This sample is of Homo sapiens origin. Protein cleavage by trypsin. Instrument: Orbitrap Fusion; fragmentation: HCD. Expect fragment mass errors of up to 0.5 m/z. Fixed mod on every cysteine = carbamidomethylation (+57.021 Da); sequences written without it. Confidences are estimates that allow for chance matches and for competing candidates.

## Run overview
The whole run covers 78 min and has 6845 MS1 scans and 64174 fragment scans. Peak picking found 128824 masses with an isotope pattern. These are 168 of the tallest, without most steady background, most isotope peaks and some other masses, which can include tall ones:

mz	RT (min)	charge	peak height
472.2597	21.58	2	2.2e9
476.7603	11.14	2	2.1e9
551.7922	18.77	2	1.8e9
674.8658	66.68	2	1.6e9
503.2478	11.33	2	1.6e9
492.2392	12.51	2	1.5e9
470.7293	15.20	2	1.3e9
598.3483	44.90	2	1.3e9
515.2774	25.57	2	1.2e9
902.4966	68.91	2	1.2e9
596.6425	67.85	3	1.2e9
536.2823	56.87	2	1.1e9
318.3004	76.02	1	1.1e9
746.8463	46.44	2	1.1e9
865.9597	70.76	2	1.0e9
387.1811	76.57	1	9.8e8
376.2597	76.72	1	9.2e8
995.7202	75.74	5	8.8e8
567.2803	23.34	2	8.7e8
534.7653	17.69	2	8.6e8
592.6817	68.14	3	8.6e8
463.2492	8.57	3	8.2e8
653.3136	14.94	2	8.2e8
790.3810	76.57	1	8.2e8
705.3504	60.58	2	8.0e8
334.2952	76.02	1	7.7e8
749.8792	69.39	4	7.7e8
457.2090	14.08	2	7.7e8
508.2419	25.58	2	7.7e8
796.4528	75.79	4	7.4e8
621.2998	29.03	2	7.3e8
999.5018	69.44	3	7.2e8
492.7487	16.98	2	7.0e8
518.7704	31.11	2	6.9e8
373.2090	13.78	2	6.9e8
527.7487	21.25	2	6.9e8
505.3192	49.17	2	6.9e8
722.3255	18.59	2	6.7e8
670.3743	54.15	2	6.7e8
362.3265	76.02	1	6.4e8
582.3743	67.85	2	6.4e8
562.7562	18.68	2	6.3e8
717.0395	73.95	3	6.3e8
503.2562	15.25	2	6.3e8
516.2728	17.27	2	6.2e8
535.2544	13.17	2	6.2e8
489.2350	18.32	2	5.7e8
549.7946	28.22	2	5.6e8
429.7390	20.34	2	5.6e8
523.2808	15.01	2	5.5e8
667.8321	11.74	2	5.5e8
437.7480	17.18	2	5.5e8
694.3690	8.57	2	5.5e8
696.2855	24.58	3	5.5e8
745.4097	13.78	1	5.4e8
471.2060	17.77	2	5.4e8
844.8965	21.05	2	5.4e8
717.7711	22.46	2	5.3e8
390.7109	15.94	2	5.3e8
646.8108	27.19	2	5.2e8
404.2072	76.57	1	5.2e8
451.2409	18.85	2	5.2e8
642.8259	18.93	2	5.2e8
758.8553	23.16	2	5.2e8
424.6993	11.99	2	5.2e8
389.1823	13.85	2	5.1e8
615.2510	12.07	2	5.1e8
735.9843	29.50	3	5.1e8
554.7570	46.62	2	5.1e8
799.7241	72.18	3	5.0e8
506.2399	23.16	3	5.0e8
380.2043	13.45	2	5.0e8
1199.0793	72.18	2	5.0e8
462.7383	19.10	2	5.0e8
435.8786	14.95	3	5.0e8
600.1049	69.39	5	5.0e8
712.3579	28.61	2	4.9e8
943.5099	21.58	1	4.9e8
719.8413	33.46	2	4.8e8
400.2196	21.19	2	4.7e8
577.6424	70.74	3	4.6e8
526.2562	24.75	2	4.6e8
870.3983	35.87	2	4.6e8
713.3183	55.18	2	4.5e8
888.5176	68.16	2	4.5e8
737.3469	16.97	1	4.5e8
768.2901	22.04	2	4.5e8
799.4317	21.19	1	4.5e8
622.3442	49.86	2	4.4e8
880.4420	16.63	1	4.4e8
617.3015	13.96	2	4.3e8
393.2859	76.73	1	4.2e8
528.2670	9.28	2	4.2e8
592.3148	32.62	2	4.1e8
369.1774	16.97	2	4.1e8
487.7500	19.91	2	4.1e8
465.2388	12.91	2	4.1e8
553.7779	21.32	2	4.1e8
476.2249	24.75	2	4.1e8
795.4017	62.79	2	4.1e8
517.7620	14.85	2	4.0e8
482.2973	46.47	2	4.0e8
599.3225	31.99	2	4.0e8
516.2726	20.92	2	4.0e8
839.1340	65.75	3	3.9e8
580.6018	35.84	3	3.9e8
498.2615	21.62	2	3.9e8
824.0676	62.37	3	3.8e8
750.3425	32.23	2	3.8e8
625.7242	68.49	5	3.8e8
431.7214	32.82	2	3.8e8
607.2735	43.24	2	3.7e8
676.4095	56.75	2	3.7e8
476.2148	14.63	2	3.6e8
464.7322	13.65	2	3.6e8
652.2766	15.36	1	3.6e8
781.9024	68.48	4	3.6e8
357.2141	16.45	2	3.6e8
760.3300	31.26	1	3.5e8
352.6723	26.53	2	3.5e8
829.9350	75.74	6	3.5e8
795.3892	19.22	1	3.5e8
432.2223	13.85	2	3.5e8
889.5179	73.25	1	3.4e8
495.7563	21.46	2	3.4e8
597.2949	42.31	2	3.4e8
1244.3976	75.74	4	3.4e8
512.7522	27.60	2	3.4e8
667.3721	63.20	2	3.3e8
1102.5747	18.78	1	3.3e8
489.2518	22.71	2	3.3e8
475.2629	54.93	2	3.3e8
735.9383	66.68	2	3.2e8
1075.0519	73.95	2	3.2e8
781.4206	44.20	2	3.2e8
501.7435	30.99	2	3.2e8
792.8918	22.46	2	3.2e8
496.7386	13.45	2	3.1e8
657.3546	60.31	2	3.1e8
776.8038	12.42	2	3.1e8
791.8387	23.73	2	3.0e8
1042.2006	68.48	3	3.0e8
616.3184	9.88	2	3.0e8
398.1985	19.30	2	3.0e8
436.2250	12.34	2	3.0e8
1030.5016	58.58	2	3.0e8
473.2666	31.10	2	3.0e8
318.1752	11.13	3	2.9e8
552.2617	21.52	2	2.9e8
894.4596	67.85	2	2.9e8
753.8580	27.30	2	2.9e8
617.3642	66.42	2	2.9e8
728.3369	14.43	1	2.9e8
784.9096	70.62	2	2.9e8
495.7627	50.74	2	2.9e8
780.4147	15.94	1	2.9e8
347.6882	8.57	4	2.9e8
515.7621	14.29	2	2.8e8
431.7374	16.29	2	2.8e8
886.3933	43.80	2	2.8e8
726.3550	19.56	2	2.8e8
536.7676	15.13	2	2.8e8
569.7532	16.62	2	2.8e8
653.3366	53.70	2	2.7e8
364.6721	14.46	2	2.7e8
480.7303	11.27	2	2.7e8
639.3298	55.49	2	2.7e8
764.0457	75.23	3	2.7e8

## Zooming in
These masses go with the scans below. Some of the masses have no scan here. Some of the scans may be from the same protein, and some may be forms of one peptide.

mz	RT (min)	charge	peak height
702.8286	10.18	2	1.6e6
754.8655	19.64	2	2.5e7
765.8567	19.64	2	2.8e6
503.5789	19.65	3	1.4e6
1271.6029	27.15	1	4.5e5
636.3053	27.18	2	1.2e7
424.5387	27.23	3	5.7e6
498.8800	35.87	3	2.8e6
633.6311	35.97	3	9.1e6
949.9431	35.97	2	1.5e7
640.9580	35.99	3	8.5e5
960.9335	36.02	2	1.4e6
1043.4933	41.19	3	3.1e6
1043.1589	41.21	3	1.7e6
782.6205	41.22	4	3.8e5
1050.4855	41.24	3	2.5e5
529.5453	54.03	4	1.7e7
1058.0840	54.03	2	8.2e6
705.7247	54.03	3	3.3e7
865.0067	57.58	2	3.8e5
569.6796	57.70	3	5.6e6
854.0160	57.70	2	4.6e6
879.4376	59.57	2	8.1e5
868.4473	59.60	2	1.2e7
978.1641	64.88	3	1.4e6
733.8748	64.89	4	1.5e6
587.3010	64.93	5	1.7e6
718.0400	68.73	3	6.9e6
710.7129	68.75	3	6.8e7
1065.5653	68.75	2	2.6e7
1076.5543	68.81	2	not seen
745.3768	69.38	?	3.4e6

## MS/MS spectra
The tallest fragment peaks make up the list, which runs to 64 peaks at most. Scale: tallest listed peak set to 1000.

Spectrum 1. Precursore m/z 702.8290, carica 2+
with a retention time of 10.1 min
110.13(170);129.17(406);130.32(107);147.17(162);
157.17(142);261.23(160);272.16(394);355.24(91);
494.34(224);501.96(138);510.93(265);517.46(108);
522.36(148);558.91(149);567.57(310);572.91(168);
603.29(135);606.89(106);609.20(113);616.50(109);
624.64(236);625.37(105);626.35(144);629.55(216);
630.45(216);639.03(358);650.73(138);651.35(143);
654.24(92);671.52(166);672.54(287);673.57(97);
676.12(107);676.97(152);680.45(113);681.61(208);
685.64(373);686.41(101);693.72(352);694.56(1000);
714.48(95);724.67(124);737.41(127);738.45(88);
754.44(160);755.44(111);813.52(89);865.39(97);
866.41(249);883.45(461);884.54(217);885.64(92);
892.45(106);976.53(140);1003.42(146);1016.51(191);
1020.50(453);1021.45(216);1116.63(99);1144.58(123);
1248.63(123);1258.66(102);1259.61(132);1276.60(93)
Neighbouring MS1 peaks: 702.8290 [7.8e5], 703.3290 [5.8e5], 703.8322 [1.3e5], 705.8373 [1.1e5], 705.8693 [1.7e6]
Sequence: unassigned

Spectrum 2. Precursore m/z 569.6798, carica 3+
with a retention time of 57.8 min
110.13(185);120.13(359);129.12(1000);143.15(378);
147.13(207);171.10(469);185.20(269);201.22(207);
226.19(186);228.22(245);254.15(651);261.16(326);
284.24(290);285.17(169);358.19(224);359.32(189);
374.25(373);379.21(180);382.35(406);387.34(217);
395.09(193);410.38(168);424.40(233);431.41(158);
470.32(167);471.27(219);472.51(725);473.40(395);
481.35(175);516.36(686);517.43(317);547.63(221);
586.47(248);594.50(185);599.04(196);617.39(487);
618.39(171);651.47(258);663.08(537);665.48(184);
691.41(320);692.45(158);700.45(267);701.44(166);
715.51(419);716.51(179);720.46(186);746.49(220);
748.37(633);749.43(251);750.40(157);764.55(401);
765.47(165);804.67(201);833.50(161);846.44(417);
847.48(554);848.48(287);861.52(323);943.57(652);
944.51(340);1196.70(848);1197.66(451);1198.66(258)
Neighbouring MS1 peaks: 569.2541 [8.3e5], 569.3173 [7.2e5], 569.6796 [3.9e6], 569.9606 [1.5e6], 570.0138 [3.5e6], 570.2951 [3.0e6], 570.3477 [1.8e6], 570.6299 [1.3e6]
Sequence: VAIVKPGVPMEIVLNK (confident, 99%)
Source protein: Hypoxia up-regulated protein 1 (HYOU1, Q9Y4L1)
Annotation: y1-H2O+ at 129.12, a2+ at 143.15, y1+ at 147.13, b2+ at 171.10, y2+ at 261.16, b3+ at 284.24, y6++ at 358.19, y3+ at 374.25, b9++ at 431.41, y8++ at 472.51, y5+ at 586.47, y11++ at 599.04, y12++ at 663.08, b7+ at 665.48, y6+ at 715.51, y6+ iso1 at 716.51, b8-H2O+ at 746.49, b8+ at 764.55, b8+ iso1 at 765.47, y15++ at 804.67, y7+ at 846.44, b9+ at 861.52, y8+ at 943.57, y8+ iso1 at 944.51, y11+ at 1196.70, y11+ iso1 at 1197.66

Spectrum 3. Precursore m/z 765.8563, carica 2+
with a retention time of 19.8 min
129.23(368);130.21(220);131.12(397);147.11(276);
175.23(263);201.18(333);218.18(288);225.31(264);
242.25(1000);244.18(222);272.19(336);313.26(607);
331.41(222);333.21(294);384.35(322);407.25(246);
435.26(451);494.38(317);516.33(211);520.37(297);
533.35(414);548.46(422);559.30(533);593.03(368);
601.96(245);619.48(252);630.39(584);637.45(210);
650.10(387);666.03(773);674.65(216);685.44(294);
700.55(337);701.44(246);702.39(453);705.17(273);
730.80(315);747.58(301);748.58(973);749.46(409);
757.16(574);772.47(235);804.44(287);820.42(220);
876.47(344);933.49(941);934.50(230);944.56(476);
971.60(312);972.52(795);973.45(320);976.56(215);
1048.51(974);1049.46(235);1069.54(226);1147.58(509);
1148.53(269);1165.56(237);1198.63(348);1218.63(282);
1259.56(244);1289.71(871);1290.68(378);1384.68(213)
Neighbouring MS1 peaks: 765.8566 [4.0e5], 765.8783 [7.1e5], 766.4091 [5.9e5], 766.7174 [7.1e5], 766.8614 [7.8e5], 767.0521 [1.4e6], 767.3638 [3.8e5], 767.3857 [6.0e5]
Sequence: unidentified

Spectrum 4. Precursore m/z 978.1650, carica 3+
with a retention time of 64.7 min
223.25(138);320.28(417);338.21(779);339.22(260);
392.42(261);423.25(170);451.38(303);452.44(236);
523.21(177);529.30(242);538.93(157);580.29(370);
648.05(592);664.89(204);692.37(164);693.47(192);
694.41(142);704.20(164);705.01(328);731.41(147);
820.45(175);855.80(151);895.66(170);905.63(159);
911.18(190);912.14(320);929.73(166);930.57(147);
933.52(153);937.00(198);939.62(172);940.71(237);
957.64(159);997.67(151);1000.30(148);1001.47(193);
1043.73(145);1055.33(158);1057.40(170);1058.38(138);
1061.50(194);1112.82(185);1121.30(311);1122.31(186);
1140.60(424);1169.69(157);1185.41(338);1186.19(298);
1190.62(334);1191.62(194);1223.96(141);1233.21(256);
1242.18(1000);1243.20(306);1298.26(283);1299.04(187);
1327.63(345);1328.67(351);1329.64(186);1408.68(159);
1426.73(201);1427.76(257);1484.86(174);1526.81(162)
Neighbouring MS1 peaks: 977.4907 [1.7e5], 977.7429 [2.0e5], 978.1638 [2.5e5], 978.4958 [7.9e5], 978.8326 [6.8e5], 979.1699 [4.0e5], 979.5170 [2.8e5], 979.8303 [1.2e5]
Sequence: LSHILEMDHFALVVHEQIQYHSTGK (confident, 99%)
Source protein: Cystathionine beta-synthase (CBS, P35520)
Annotation: b3-H2O+ at 320.28, b3+ at 338.21, b4+ at 451.38, y5+ at 529.30, b9++ at 538.93, b11++ at 648.05, y6+ at 692.37, b6+ at 693.47, y7+ at 820.45, y15++ at 855.80, y8+ at 933.52, b8+ at 939.62, y24+++ at 940.71, y17++ at 997.67, y18++ at 1055.33, b18++ at 1057.40, y9+ at 1061.50, b19++ at 1121.30, y20++ at 1185.41, y10+ at 1190.62, y10+ iso1 at 1191.62, y22++ at 1298.26, y11+ at 1327.63, y11+ iso1 at 1328.67, y12-H2O+ at 1408.68, y12+ at 1426.73

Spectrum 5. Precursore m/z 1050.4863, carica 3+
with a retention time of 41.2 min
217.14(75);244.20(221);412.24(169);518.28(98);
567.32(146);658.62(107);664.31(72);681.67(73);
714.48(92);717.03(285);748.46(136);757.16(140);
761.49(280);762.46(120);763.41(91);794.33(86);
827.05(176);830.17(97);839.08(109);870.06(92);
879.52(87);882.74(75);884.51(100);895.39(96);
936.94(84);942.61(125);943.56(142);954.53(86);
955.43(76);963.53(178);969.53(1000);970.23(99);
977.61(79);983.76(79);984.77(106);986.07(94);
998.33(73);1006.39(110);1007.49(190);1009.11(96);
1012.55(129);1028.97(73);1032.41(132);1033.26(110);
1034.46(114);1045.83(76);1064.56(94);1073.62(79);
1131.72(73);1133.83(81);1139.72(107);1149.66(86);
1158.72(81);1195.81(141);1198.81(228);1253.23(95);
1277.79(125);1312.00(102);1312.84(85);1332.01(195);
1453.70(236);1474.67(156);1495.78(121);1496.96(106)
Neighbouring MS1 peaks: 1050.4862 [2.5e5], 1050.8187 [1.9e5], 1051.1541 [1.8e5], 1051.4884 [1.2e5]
Sequence: not identified

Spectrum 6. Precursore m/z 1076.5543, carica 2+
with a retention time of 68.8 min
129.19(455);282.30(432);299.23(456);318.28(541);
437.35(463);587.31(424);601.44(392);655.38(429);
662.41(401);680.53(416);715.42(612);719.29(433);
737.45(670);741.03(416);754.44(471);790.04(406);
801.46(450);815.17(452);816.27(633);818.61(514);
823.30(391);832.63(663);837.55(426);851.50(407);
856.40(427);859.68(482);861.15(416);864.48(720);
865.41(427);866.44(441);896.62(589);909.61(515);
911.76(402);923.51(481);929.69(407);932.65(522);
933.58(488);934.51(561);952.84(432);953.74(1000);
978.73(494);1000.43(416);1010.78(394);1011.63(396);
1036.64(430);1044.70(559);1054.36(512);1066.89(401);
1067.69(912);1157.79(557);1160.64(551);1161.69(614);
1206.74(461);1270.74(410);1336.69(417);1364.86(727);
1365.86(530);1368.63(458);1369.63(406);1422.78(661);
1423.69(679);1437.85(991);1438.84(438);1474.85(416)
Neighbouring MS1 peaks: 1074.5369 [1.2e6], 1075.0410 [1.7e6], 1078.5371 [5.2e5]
Sequence: unknown

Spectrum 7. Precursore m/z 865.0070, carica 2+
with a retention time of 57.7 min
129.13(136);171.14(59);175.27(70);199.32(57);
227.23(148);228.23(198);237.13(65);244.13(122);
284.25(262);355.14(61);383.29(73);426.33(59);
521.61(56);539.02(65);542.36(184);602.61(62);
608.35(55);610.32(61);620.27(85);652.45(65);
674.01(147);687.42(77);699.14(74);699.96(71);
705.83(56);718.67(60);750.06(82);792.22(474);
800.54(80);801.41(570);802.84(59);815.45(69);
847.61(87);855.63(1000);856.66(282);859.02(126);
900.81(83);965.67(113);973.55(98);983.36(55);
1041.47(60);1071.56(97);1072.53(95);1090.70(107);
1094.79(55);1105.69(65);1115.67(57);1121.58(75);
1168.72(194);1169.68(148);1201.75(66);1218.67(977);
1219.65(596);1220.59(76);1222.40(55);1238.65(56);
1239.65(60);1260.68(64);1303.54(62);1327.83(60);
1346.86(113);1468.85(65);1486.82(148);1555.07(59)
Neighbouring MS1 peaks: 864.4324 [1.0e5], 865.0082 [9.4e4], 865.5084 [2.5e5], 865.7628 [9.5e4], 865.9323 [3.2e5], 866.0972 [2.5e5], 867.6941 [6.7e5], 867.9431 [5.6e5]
Relative to scan 2, this peptide measures about 21.98 Da heavier. Shared peaks include that scan's b2+ and b3+. Shifted by that mass, divided by the ion's charge: scan 2's y8+ to 965.67, y11+ to 1218.67, y12++ to 674.01, y15++ to 815.45.
Sequence: VAIVKPGVPMEIVLNK with a sodium ion in place of a proton (+21.982 Da); the site is not settled (probable, 90%)
Source protein: Hypoxia up-regulated protein 1 (HYOU1, Q9Y4L1)
Annotation: y1-H2O+ at 129.13, b2+ at 171.14, y2-NH3+ at 244.13, b3+ at 284.25, b4+ at 383.29, b6+ at 608.35, y12++ at 674.01, b15++ at 792.22, y15++ at 815.45, precursor-H2O++ at 855.63, y8+ at 965.67, a11+ at 1115.67, y10+ at 1121.58, y11-NH3+ at 1201.75, y11+ at 1218.67, y11+ iso1 at 1219.65, b12-H2O+ at 1238.65, b12-NH3+ at 1239.65, a13+ at 1327.83, y12+ at 1346.86, b14+ at 1468.85, a15+ at 1555.07

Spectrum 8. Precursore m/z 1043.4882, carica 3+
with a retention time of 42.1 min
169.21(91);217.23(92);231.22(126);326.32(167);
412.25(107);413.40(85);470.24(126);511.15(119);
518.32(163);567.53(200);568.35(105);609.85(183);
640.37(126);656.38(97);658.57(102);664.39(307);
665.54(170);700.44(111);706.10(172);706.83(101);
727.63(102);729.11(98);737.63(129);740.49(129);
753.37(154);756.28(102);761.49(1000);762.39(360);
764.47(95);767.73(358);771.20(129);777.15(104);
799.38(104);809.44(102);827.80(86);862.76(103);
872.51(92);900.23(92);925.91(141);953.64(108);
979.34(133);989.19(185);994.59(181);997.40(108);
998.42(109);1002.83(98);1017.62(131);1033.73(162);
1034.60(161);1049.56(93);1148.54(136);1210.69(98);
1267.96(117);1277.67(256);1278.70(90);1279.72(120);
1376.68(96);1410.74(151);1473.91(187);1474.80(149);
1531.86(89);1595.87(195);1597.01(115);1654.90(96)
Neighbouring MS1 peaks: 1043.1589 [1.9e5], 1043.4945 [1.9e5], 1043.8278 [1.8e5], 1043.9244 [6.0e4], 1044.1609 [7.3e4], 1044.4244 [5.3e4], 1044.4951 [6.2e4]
Sequence: DEPGEQVELKEEAEAPVEDGSQPPPPEPK as its M+1 isotope (likely, 75%); else DEPGEQVELKEEAEAPVEDGSQ[+0.9840]PPPPEPK (unlikely, 5%)
Either deamidation, or the instrument picked a heavier isotope.
Source protein: Hypoxia up-regulated protein 1 (HYOU1, Q9Y4L1), if the peptide is right
Annotation under the best match: a2+ at 217.23, y4+ at 470.24, y5+ at 567.53, b6+ at 656.38, y6+ at 664.39, y6+ iso1 at 665.54, y14++ at 737.63, y7+ at 761.49, y7+ iso1 at 762.39, b15++ at 827.80, y8-NH3+ at 872.51, b17++ at 925.91, b9+ at 997.40, y10+ at 1033.73, y11+ at 1148.54, y12+ at 1277.67, y12+ iso1 at 1278.70, y13+ at 1376.68, y14+ at 1473.91, y14+ iso1 at 1474.80, b15+ at 1654.90

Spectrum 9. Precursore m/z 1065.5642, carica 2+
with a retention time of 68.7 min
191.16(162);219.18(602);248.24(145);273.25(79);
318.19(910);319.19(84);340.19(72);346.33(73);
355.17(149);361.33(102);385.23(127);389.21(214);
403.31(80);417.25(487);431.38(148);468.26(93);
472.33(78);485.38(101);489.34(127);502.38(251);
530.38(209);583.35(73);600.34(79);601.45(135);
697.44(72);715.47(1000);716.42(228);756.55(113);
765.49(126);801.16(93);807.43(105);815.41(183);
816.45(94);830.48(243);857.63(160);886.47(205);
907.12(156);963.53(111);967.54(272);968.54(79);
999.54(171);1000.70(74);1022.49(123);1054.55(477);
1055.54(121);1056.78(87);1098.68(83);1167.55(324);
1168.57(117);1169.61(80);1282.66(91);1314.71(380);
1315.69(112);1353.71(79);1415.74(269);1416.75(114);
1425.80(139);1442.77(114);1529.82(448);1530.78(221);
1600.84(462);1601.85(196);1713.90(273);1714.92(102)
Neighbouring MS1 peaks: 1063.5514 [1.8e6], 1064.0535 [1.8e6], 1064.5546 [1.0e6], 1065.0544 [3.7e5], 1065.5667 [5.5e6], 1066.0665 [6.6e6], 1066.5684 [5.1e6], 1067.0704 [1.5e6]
Sequence: AFVVLASQFLSHDPEQLTK (confident, 99%)
Source protein: Acyl-coenzyme A synthetase ACSM2A, mitochondrial (ACSM2A, Q08AH3)
Annotation: a2+ at 191.16, b2+ at 219.18, y2+ at 248.24, b3+ at 318.19, y3+ at 361.33, a4+ at 389.21, b4+ at 417.25, y4-NH3+ at 472.33, y4+ at 489.34, a5+ at 502.38, b5+ at 530.38, b6-H2O+ at 583.35, y5-H2O+ at 600.34, b6+ at 601.45, y6-H2O+ at 697.44, y6+ at 715.47, y6+ iso1 at 716.42, y13-H2O++ at 756.55, y13++ at 765.49, y14++ at 801.16, b8+ at 816.45, y7+ at 830.48, y15++ at 857.63, y16++ at 907.12, b9+ at 963.53, y8+ at 967.54, y8+ iso1 at 968.54, y9+ at 1054.55, y9+ iso1 at 1055.54, y10+ at 1167.55, y10+ iso1 at 1168.57, b12-H2O+ at 1282.66, y11+ at 1314.71, y11+ iso1 at 1315.69, b13+ at 1415.74, b13+ iso1 at 1416.75, y12-NH3+ at 1425.80, y12+ at 1442.77, y13+ at 1529.82, y13+ iso1 at 1530.78, y14+ at 1600.84, y14+ iso1 at 1601.85, y15+ at 1713.90, y15+ iso1 at 1714.92

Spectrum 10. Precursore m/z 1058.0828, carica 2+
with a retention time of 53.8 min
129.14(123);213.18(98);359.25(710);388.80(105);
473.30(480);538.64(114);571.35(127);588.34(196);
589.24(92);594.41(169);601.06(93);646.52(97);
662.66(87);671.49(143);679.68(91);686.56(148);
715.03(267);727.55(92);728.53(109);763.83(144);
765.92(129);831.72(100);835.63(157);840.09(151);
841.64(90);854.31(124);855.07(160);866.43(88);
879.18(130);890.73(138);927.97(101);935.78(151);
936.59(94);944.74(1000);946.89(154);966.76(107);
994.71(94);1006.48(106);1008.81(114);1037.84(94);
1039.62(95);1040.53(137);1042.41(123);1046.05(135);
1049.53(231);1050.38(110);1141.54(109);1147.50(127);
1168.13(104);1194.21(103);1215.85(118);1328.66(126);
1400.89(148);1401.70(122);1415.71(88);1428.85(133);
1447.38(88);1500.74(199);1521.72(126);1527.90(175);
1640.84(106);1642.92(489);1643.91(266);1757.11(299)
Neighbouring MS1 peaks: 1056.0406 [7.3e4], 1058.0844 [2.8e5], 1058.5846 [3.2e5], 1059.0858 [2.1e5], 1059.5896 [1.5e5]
Sequence: VKPIRPIGIFSGYVDNPDK (confident, 99%)
Source protein: Acyl-coenzyme A synthetase ACSM2A, mitochondrial (ACSM2A, Q08AH3)
Annotation: y1-H2O+ at 129.14, y3+ at 359.25, y4+ at 473.30, y10++ or y5-NH3+ at 571.35, y5+ at 588.34, y5+ iso1 at 589.24, b5+ at 594.41, b13++ at 715.03, b16++ at 879.18, y17++ at 944.74, y18++ at 1008.81, y10+ at 1141.54, a13+ at 1400.89, b13+ at 1428.85, y14+ at 1521.72, b14+ at 1527.90, b15+ at 1642.92, b15+ iso1 at 1643.91, b16+ at 1757.11

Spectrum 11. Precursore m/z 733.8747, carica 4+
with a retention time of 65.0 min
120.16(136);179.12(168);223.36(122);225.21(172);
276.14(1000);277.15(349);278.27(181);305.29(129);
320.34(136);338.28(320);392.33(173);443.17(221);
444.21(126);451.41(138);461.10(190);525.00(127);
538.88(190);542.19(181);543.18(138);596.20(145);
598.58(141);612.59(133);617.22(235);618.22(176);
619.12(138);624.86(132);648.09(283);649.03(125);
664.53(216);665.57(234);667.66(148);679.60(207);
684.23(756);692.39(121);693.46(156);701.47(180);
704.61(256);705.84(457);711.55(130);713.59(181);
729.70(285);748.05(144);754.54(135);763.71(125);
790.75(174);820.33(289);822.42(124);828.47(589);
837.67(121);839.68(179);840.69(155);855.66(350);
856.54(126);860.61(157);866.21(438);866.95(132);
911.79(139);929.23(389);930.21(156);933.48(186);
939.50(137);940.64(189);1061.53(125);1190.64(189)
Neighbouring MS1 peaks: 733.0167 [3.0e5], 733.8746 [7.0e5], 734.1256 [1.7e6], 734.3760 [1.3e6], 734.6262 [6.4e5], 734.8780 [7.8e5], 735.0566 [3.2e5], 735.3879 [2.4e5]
The same neutral mass as scan 4, in a different charge state and at about the same time. Shared peaks include that scan's b11++, y6+, y7+, y8+, y9+, y10+, y15++ and y24+++.
Sequence: LSHILEMDHFALVVHEQIQYHSTGK (confident, 99%)
Source protein: Cystathionine beta-synthase (CBS, P35520)
Annotation: F immonium at 120.16, y3+ at 305.29, b3+ at 338.28, y4+ at 392.33, b4+ at 451.41, b9++ at 538.88, b10++ at 612.59, b16+++ at 624.86, b11++ at 648.09, y11++ at 664.53, y17+++ or a6+ at 665.57, b17+++ at 667.66, y6+ at 692.39, b6+ at 693.46, b12++ at 704.61, precursor-H2O++++ at 729.70, y13++ at 763.71, y20+++ at 790.75, y7+ at 820.33, y21+++ at 828.47, y15++ at 855.66, y22+++ at 866.21, y23+++ at 911.79, y16++ at 929.23, y8+ at 933.48, b8+ at 939.50, y24+++ at 940.64, y9+ at 1061.53, y10+ at 1190.64

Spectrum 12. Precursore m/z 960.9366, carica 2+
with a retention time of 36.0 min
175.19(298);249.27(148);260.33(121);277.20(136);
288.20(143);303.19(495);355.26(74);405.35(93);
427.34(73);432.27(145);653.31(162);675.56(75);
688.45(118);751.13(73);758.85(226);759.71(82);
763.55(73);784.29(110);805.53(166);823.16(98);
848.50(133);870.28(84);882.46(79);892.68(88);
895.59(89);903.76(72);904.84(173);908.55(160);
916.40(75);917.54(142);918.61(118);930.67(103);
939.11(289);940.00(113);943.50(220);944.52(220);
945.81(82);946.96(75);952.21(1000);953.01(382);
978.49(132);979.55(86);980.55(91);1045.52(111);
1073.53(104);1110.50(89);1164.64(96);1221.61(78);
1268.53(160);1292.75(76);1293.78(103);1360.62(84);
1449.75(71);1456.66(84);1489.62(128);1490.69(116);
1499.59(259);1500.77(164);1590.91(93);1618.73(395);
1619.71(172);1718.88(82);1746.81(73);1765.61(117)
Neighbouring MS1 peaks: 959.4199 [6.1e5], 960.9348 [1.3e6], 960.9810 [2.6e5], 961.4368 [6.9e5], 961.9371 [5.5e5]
Sequence: LYQPEYQEVSTEEQR with a sodium ion in place of a proton (+21.982 Da); the site is not settled (probable, 90%)
Source protein: Hypoxia up-regulated protein 1 (HYOU1, Q9Y4L1)
Annotation: y1+ at 175.19, a2+ at 249.27, b2+ at 277.20, y2+ at 303.19, b3+ at 405.35, y3+ at 432.27, b5+ at 653.31, y12++ at 758.85, y13++ at 823.16, y7+ at 848.50, y14-H2O++ at 895.59, a7+ at 916.40, b7+ at 944.52, precursor-H2O++ at 952.21, a8+ at 1045.52, b8+ at 1073.53, y10+ at 1268.53, b11+ at 1360.62, b12+ at 1489.62, b12+ iso1 at 1490.69, y12-NH3+ at 1499.59, y12-NH3+ iso1 at 1500.77, b13+ at 1618.73, b13+ iso1 at 1619.71, b14+ at 1746.81

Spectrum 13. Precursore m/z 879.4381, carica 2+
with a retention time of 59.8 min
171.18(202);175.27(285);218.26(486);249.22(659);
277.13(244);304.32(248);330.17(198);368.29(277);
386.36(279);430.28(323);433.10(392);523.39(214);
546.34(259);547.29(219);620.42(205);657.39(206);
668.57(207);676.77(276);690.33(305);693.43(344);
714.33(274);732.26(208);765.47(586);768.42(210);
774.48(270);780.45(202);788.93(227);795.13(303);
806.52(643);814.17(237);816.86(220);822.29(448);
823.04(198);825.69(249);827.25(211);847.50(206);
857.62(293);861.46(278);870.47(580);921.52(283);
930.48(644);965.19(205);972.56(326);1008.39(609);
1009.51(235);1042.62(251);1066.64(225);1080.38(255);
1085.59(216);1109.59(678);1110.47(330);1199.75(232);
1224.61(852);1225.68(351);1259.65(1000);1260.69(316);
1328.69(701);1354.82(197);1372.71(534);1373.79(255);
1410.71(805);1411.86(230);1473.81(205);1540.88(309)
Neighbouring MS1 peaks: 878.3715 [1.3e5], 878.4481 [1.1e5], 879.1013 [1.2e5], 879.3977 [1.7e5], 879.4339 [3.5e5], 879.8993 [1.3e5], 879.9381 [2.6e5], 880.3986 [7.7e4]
Sequence: no confident match

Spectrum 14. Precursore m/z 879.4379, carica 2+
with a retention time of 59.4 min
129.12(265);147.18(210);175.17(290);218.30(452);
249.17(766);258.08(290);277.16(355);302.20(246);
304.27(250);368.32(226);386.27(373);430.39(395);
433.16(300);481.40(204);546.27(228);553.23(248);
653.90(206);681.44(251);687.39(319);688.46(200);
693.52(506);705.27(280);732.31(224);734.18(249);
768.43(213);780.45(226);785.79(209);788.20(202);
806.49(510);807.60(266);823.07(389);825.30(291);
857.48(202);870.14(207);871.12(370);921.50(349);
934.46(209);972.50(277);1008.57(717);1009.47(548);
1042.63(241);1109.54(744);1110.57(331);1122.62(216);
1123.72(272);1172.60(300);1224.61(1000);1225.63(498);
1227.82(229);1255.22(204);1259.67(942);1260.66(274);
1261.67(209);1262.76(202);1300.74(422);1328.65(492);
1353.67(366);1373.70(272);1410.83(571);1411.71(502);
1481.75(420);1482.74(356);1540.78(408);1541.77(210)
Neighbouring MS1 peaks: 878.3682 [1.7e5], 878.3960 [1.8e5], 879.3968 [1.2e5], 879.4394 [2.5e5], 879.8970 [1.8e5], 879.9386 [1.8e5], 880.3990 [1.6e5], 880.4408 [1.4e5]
Sequence: unknown

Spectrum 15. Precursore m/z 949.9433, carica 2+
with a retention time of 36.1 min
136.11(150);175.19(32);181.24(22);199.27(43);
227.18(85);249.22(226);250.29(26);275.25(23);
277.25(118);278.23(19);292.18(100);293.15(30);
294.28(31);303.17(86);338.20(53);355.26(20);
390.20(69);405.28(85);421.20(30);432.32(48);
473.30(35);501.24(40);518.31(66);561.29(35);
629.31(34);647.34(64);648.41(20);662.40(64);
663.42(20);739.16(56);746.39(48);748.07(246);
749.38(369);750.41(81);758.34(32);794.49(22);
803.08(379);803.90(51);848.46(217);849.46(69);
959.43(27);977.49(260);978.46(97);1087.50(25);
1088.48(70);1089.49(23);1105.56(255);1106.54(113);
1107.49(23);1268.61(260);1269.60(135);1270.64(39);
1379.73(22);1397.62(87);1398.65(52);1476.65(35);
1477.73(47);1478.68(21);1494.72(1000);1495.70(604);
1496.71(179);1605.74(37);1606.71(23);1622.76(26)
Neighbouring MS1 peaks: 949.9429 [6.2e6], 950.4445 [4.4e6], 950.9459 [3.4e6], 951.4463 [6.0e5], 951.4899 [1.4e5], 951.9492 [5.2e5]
Compared with scan 12, this peptide measures about 21.99 Da lighter. Shared peaks include scan 12's b2+, b3+, y1+, y2+, y3+, y7+ and y10+. Moved by the same mass, divided by the ion's charge: scan 12's y12++ to 748.07.
Sequence: LYQPEYQEVSTEEQR (confident, 99%)
Source protein: Hypoxia up-regulated protein 1 (HYOU1, Q9Y4L1)
Annotation: Y immonium at 136.11, y1+ at 175.19, a2+ at 249.22, b2+ at 277.25, y2+ at 303.17, b3+ at 405.28, y3+ at 432.32, y4+ at 561.29, y5+ at 662.40, y5+ iso1 at 663.42, y12++ at 748.07, y6+ at 749.38, y6+ iso1 at 750.41, b6+ at 794.49, y13-H2O++ at 803.08, y7+ at 848.46, y7+ iso1 at 849.46, y8-H2O+ at 959.43, y8+ at 977.49, y8+ iso1 at 978.46, y9-H2O+ at 1087.50, y9-NH3+ at 1088.48, y9-NH3+ iso1 at 1089.49, y9+ at 1105.56, y9+ iso1 at 1106.54, y10+ at 1268.61, y10+ iso1 at 1269.60, y11-H2O+ at 1379.73, y11+ at 1397.62, y11+ iso1 at 1398.65, y12-H2O+ at 1476.65, y12-NH3+ at 1477.73, y12-NH3+ iso1 at 1478.68, y12+ at 1494.72, y12+ iso1 at 1495.70, y13-NH3+ at 1605.74, y13-NH3+ iso1 at 1606.71, y13+ at 1622.76

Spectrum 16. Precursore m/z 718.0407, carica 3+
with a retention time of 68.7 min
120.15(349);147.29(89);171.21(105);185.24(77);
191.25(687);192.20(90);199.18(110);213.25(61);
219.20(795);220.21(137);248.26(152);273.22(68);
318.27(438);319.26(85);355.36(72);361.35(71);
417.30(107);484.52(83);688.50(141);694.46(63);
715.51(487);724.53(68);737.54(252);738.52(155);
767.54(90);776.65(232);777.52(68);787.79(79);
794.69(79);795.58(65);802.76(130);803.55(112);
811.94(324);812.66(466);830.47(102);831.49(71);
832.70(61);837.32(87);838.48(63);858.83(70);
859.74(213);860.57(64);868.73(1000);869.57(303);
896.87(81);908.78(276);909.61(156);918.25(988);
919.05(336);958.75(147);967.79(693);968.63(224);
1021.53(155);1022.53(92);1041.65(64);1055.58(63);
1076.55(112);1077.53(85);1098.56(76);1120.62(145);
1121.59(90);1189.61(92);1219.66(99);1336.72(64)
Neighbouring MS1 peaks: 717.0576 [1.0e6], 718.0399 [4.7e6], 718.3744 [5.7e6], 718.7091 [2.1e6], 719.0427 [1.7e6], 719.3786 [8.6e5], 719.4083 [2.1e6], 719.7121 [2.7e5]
Sequence: no reliable match

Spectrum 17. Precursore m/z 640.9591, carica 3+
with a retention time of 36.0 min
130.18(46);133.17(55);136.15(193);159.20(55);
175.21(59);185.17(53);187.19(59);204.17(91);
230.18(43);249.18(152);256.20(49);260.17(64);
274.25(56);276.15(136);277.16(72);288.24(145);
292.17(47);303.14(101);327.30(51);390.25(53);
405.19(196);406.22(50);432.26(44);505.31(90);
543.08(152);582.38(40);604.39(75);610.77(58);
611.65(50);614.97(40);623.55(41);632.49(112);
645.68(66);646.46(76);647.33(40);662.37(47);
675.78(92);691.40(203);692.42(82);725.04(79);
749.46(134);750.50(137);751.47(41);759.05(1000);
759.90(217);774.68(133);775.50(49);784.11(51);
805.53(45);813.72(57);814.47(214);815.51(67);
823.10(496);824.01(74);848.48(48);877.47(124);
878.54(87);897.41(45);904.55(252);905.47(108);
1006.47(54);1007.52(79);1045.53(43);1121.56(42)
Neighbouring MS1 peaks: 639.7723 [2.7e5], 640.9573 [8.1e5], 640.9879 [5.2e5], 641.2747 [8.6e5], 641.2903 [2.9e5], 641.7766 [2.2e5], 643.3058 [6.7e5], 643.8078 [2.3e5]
Same neutral mass as scan 12, in a different charge state and at about the same time. Recurring here: scan 12's b3+, y1+, y2+, y3+, y7+, y12++ and y13++.
Sequence: LYQPEYQEVSTEEQR + a sodium ion in place of a proton (+21.982 Da) (site open) (probable, 90%)
Source protein: Hypoxia up-regulated protein 1 (HYOU1, Q9Y4L1)
Annotation: Y immonium at 136.15, y1+ at 175.21, a2+ at 249.18, y2+ at 303.14, b3+ at 405.19, b3+ iso1 at 406.22, y3+ at 432.26, y5+ at 662.37, y6+ at 749.46, y12++ at 759.05, y13++ at 823.10, y7+ at 848.48, y14++ at 904.55

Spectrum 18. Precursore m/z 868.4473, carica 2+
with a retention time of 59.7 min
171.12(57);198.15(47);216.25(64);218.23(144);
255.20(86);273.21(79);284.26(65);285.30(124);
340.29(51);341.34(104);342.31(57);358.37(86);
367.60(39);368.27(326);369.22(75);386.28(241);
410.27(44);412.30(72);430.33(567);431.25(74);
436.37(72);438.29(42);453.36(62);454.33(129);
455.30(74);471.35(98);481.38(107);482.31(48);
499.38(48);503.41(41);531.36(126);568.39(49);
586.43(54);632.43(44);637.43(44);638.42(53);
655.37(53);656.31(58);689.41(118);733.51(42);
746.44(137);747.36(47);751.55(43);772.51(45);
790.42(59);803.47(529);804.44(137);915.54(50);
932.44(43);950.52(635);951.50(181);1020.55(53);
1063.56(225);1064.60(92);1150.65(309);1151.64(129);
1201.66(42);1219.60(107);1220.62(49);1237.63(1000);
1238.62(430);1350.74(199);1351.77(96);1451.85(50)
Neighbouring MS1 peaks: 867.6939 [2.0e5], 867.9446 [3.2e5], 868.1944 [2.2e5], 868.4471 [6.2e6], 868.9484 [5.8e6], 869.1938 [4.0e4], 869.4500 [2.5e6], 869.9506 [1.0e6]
Sequence: LGNTISSLFGGGTTPDAK (confident, 99%)
Source protein: Hypoxia up-regulated protein 1 (HYOU1, Q9Y4L1)
Annotation: b2+ at 171.12, y2+ at 218.23, b3+ at 285.30, a4+ at 358.37, b4-H2O+ at 368.27, b4+ at 386.28, y4-H2O+ at 412.30, y4+ at 430.33, y4+ iso1 at 431.25, a5+ at 471.35, b5-H2O+ at 481.38, b5+ at 499.38, y5+ at 531.36, b6-H2O+ at 568.39, b6+ at 586.43, y6+ at 632.43, b7-H2O+ at 655.37, b7-NH3+ at 656.31, y7+ at 689.41, y8+ at 746.44, y8+ iso1 at 747.36, y9+ at 803.47, y9+ iso1 at 804.44, b9-H2O+ at 915.54, y10-H2O+ at 932.44, y10+ at 950.52, y10+ iso1 at 951.50, y11+ at 1063.56, y11+ iso1 at 1064.60, y12+ at 1150.65, y12+ iso1 at 1151.64, y13-H2O+ at 1219.60, y13+ at 1237.63, y13+ iso1 at 1238.62, y14+ at 1350.74, y14+ iso1 at 1351.77, y15+ at 1451.85

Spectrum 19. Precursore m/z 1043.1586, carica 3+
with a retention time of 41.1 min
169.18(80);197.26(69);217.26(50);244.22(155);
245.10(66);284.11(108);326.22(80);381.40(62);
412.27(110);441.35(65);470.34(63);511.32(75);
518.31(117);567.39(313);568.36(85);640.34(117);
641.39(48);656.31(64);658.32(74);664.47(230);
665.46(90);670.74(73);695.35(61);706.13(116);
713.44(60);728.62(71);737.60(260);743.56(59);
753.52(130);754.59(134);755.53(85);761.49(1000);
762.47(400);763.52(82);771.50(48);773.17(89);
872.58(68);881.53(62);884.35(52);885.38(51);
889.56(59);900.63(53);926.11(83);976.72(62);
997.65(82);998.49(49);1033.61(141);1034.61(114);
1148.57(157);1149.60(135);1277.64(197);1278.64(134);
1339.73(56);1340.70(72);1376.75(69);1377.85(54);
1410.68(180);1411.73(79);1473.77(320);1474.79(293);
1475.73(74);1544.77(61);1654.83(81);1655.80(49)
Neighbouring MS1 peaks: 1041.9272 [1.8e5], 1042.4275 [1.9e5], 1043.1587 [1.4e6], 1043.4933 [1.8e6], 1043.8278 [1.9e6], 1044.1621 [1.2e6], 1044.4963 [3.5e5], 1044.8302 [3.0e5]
Sequence: DEPGEQVELKEEAEAPVEDGSQPPPPEPK (confident, 99%)
Source protein: Hypoxia up-regulated protein 1 (HYOU1, Q9Y4L1)
Annotation: a2+ at 217.26, y2+ at 244.22, y5++ at 284.11, y7++ at 381.40, y4+ at 470.34, y5+ at 567.39, y5+ iso1 at 568.36, b6+ at 656.31, y6+ at 664.47, y6+ iso1 at 665.46, y14++ at 737.60, y7-H2O+ at 743.56, y7+ at 761.49, y7+ iso1 at 762.47, y15++ at 773.17, y8-NH3+ at 872.58, b8+ at 884.35, y8+ at 889.56, b17++ at 926.11, y9+ at 976.72, b9+ at 997.65, b9+ iso1 at 998.49, y10+ at 1033.61, y10+ iso1 at 1034.61, y11+ at 1148.57, y11+ iso1 at 1149.60, y12+ at 1277.64, y12+ iso1 at 1278.64, y13+ at 1376.75, y13+ iso1 at 1377.85, y14+ at 1473.77, y14+ iso1 at 1474.79, y15+ at 1544.77, b15+ at 1654.83

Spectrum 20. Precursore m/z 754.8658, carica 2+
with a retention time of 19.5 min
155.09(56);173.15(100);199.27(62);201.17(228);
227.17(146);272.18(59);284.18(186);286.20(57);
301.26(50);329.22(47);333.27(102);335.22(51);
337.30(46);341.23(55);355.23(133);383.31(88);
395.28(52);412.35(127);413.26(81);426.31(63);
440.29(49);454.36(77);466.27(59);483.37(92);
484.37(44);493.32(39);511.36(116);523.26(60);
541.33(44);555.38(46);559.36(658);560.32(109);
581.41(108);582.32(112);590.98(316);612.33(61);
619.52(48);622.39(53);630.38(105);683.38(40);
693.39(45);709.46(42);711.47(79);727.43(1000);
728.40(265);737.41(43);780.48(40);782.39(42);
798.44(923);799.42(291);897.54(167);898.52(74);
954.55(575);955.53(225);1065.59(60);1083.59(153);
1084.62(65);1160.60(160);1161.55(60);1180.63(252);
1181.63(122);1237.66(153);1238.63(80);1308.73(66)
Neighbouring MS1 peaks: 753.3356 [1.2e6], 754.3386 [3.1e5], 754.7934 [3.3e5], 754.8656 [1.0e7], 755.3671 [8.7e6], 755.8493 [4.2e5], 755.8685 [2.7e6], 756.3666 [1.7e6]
Sequence: AEAGPEGVAPAPEGEK (confident, 99%)
Source protein: Hypoxia up-regulated protein 1 (HYOU1, Q9Y4L1)
Annotation: a2+ at 173.15, b2+ at 201.17, b3+ at 272.18, a4+ at 301.26, b4+ at 329.22, y3+ at 333.27, b5+ at 426.31, y5-H2O+ at 541.33, b6+ at 555.38, y5+ at 559.36, y5+ iso1 at 560.32, y12++ at 590.98, y13++ at 619.52, y6+ at 630.38, a8+ at 683.38, b8-H2O+ at 693.39, y7-H2O+ at 709.46, b8+ at 711.47, y7+ at 727.43, y7+ iso1 at 728.40, y8-H2O+ at 780.48, b9+ at 782.39, y8+ at 798.44, y8+ iso1 at 799.42, y9+ at 897.54, y9+ iso1 at 898.52, y10+ at 954.55, y10+ iso1 at 955.53, y11-H2O+ at 1065.59, y11+ at 1083.59, y11+ iso1 at 1084.62, y12+ at 1180.63, y12+ iso1 at 1181.63, y13+ at 1237.66, y13+ iso1 at 1238.63, y14+ at 1308.73

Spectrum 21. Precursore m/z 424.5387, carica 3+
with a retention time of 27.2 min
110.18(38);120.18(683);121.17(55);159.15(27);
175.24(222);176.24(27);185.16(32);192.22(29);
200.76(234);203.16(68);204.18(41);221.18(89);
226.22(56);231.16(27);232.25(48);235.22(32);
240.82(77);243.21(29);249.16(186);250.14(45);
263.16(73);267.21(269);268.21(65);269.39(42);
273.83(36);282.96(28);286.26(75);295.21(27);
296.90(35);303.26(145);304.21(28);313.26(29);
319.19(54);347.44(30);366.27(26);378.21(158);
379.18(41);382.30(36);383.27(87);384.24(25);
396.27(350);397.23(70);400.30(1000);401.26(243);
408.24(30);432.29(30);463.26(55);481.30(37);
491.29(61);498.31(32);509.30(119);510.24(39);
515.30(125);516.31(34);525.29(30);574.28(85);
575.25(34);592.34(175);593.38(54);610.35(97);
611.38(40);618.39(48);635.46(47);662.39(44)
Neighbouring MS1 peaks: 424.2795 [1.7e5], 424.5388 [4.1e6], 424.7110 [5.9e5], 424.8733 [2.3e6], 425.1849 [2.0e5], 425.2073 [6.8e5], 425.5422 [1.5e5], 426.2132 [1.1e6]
Sequence: EHELTFDPQR (confident, 99%)
Source protein: Hypoxia up-regulated protein 1 (HYOU1, Q9Y4L1)
Annotation: H immonium at 110.18, F immonium at 120.18, y1+ at 175.24, y3++ at 200.76, b2-H2O+ at 249.16, b2+ at 267.21, y2-NH3+ at 286.26, y2+ at 303.26, b3-H2O+ at 378.21, b3-H2O+ iso1 at 379.18, y3-NH3+ at 383.27, y3-NH3+ iso1 at 384.24, b3+ at 396.27, b3+ iso1 at 397.23, y3+ at 400.30, y3+ iso1 at 401.26, b4-H2O+ at 491.29, y4-NH3+ at 498.31, b4+ at 509.30, b4+ iso1 at 510.24, y4+ at 515.30, y4+ iso1 at 516.31, b5-H2O+ at 592.34, b5-H2O+ iso1 at 593.38, b5+ at 610.35, b5+ iso1 at 611.38, y5+ at 662.39

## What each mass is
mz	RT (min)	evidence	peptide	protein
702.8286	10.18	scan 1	unassigned	-
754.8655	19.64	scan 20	AEAGPEGVAPAPEGEK	HYOU1
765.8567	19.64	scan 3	unassigned	-
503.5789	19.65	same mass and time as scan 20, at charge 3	AEAGPEGVAPAPEGEK	HYOU1
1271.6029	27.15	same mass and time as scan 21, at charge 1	EHELTFDPQR	HYOU1
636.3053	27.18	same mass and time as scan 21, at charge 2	EHELTFDPQR	HYOU1
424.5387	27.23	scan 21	EHELTFDPQR	HYOU1
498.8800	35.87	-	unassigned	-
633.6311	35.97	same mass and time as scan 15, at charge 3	LYQPEYQEVSTEEQR	HYOU1
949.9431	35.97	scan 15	LYQPEYQEVSTEEQR	HYOU1
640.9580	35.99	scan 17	LYQPEYQEVSTEEQR + a sodium ion in place of a proton (+21.982 Da) (site open)	HYOU1
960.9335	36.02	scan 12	LYQPEYQEVSTEEQR plus a sodium ion in place of a proton (+21.982 Da), site not determined	HYOU1
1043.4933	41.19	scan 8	DEPGEQVELKEEAEAPVEDGSQPPPPEPK as its M+1 isotope (uncertain)	HYOU1, if the peptide is right
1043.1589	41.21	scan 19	DEPGEQVELKEEAEAPVEDGSQPPPPEPK	HYOU1
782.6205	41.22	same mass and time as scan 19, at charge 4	DEPGEQVELKEEAEAPVEDGSQPPPPEPK	HYOU1
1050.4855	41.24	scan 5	unassigned	-
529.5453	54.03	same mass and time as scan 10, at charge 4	VKPIRPIGIFSGYVDNPDK	ACSM2A
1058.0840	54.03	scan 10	VKPIRPIGIFSGYVDNPDK	ACSM2A
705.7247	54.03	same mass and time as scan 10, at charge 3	VKPIRPIGIFSGYVDNPDK	ACSM2A
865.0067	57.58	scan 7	VAIVKPGVPMEIVLNK plus a sodium ion in place of a proton (+21.982 Da), site not determined	HYOU1
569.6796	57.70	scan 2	VAIVKPGVPMEIVLNK	HYOU1
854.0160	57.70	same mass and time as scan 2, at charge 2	VAIVKPGVPMEIVLNK	HYOU1
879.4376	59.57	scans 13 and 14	unassigned	-
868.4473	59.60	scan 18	LGNTISSLFGGGTTPDAK	HYOU1
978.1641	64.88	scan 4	LSHILEMDHFALVVHEQIQYHSTGK	CBS
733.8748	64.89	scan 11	LSHILEMDHFALVVHEQIQYHSTGK	CBS
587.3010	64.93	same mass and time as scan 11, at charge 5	LSHILEMDHFALVVHEQIQYHSTGK	CBS
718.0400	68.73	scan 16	unassigned	-
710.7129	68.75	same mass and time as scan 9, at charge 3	AFVVLASQFLSHDPEQLTK	ACSM2A
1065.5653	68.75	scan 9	AFVVLASQFLSHDPEQLTK	ACSM2A
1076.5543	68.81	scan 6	unassigned	-
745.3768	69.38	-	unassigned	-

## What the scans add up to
- Scans 2, 7, 12, 15, 17, 18, 19, 20 and 21: 6 peptides of Hypoxia up-regulated protein 1 (HYOU1, Q9Y4L1). These scans cover residues 47-62, 122-131, 577-594, 614-642, 670-685 and 754-768 of its 999 residues. Scan 8 may belong here too.
- Scans 9 and 10: 2 peptides of Acyl-coenzyme A synthetase ACSM2A, mitochondrial (ACSM2A, Q08AH3). These scans cover residues 414-432 and 507-525 of its 577 residues.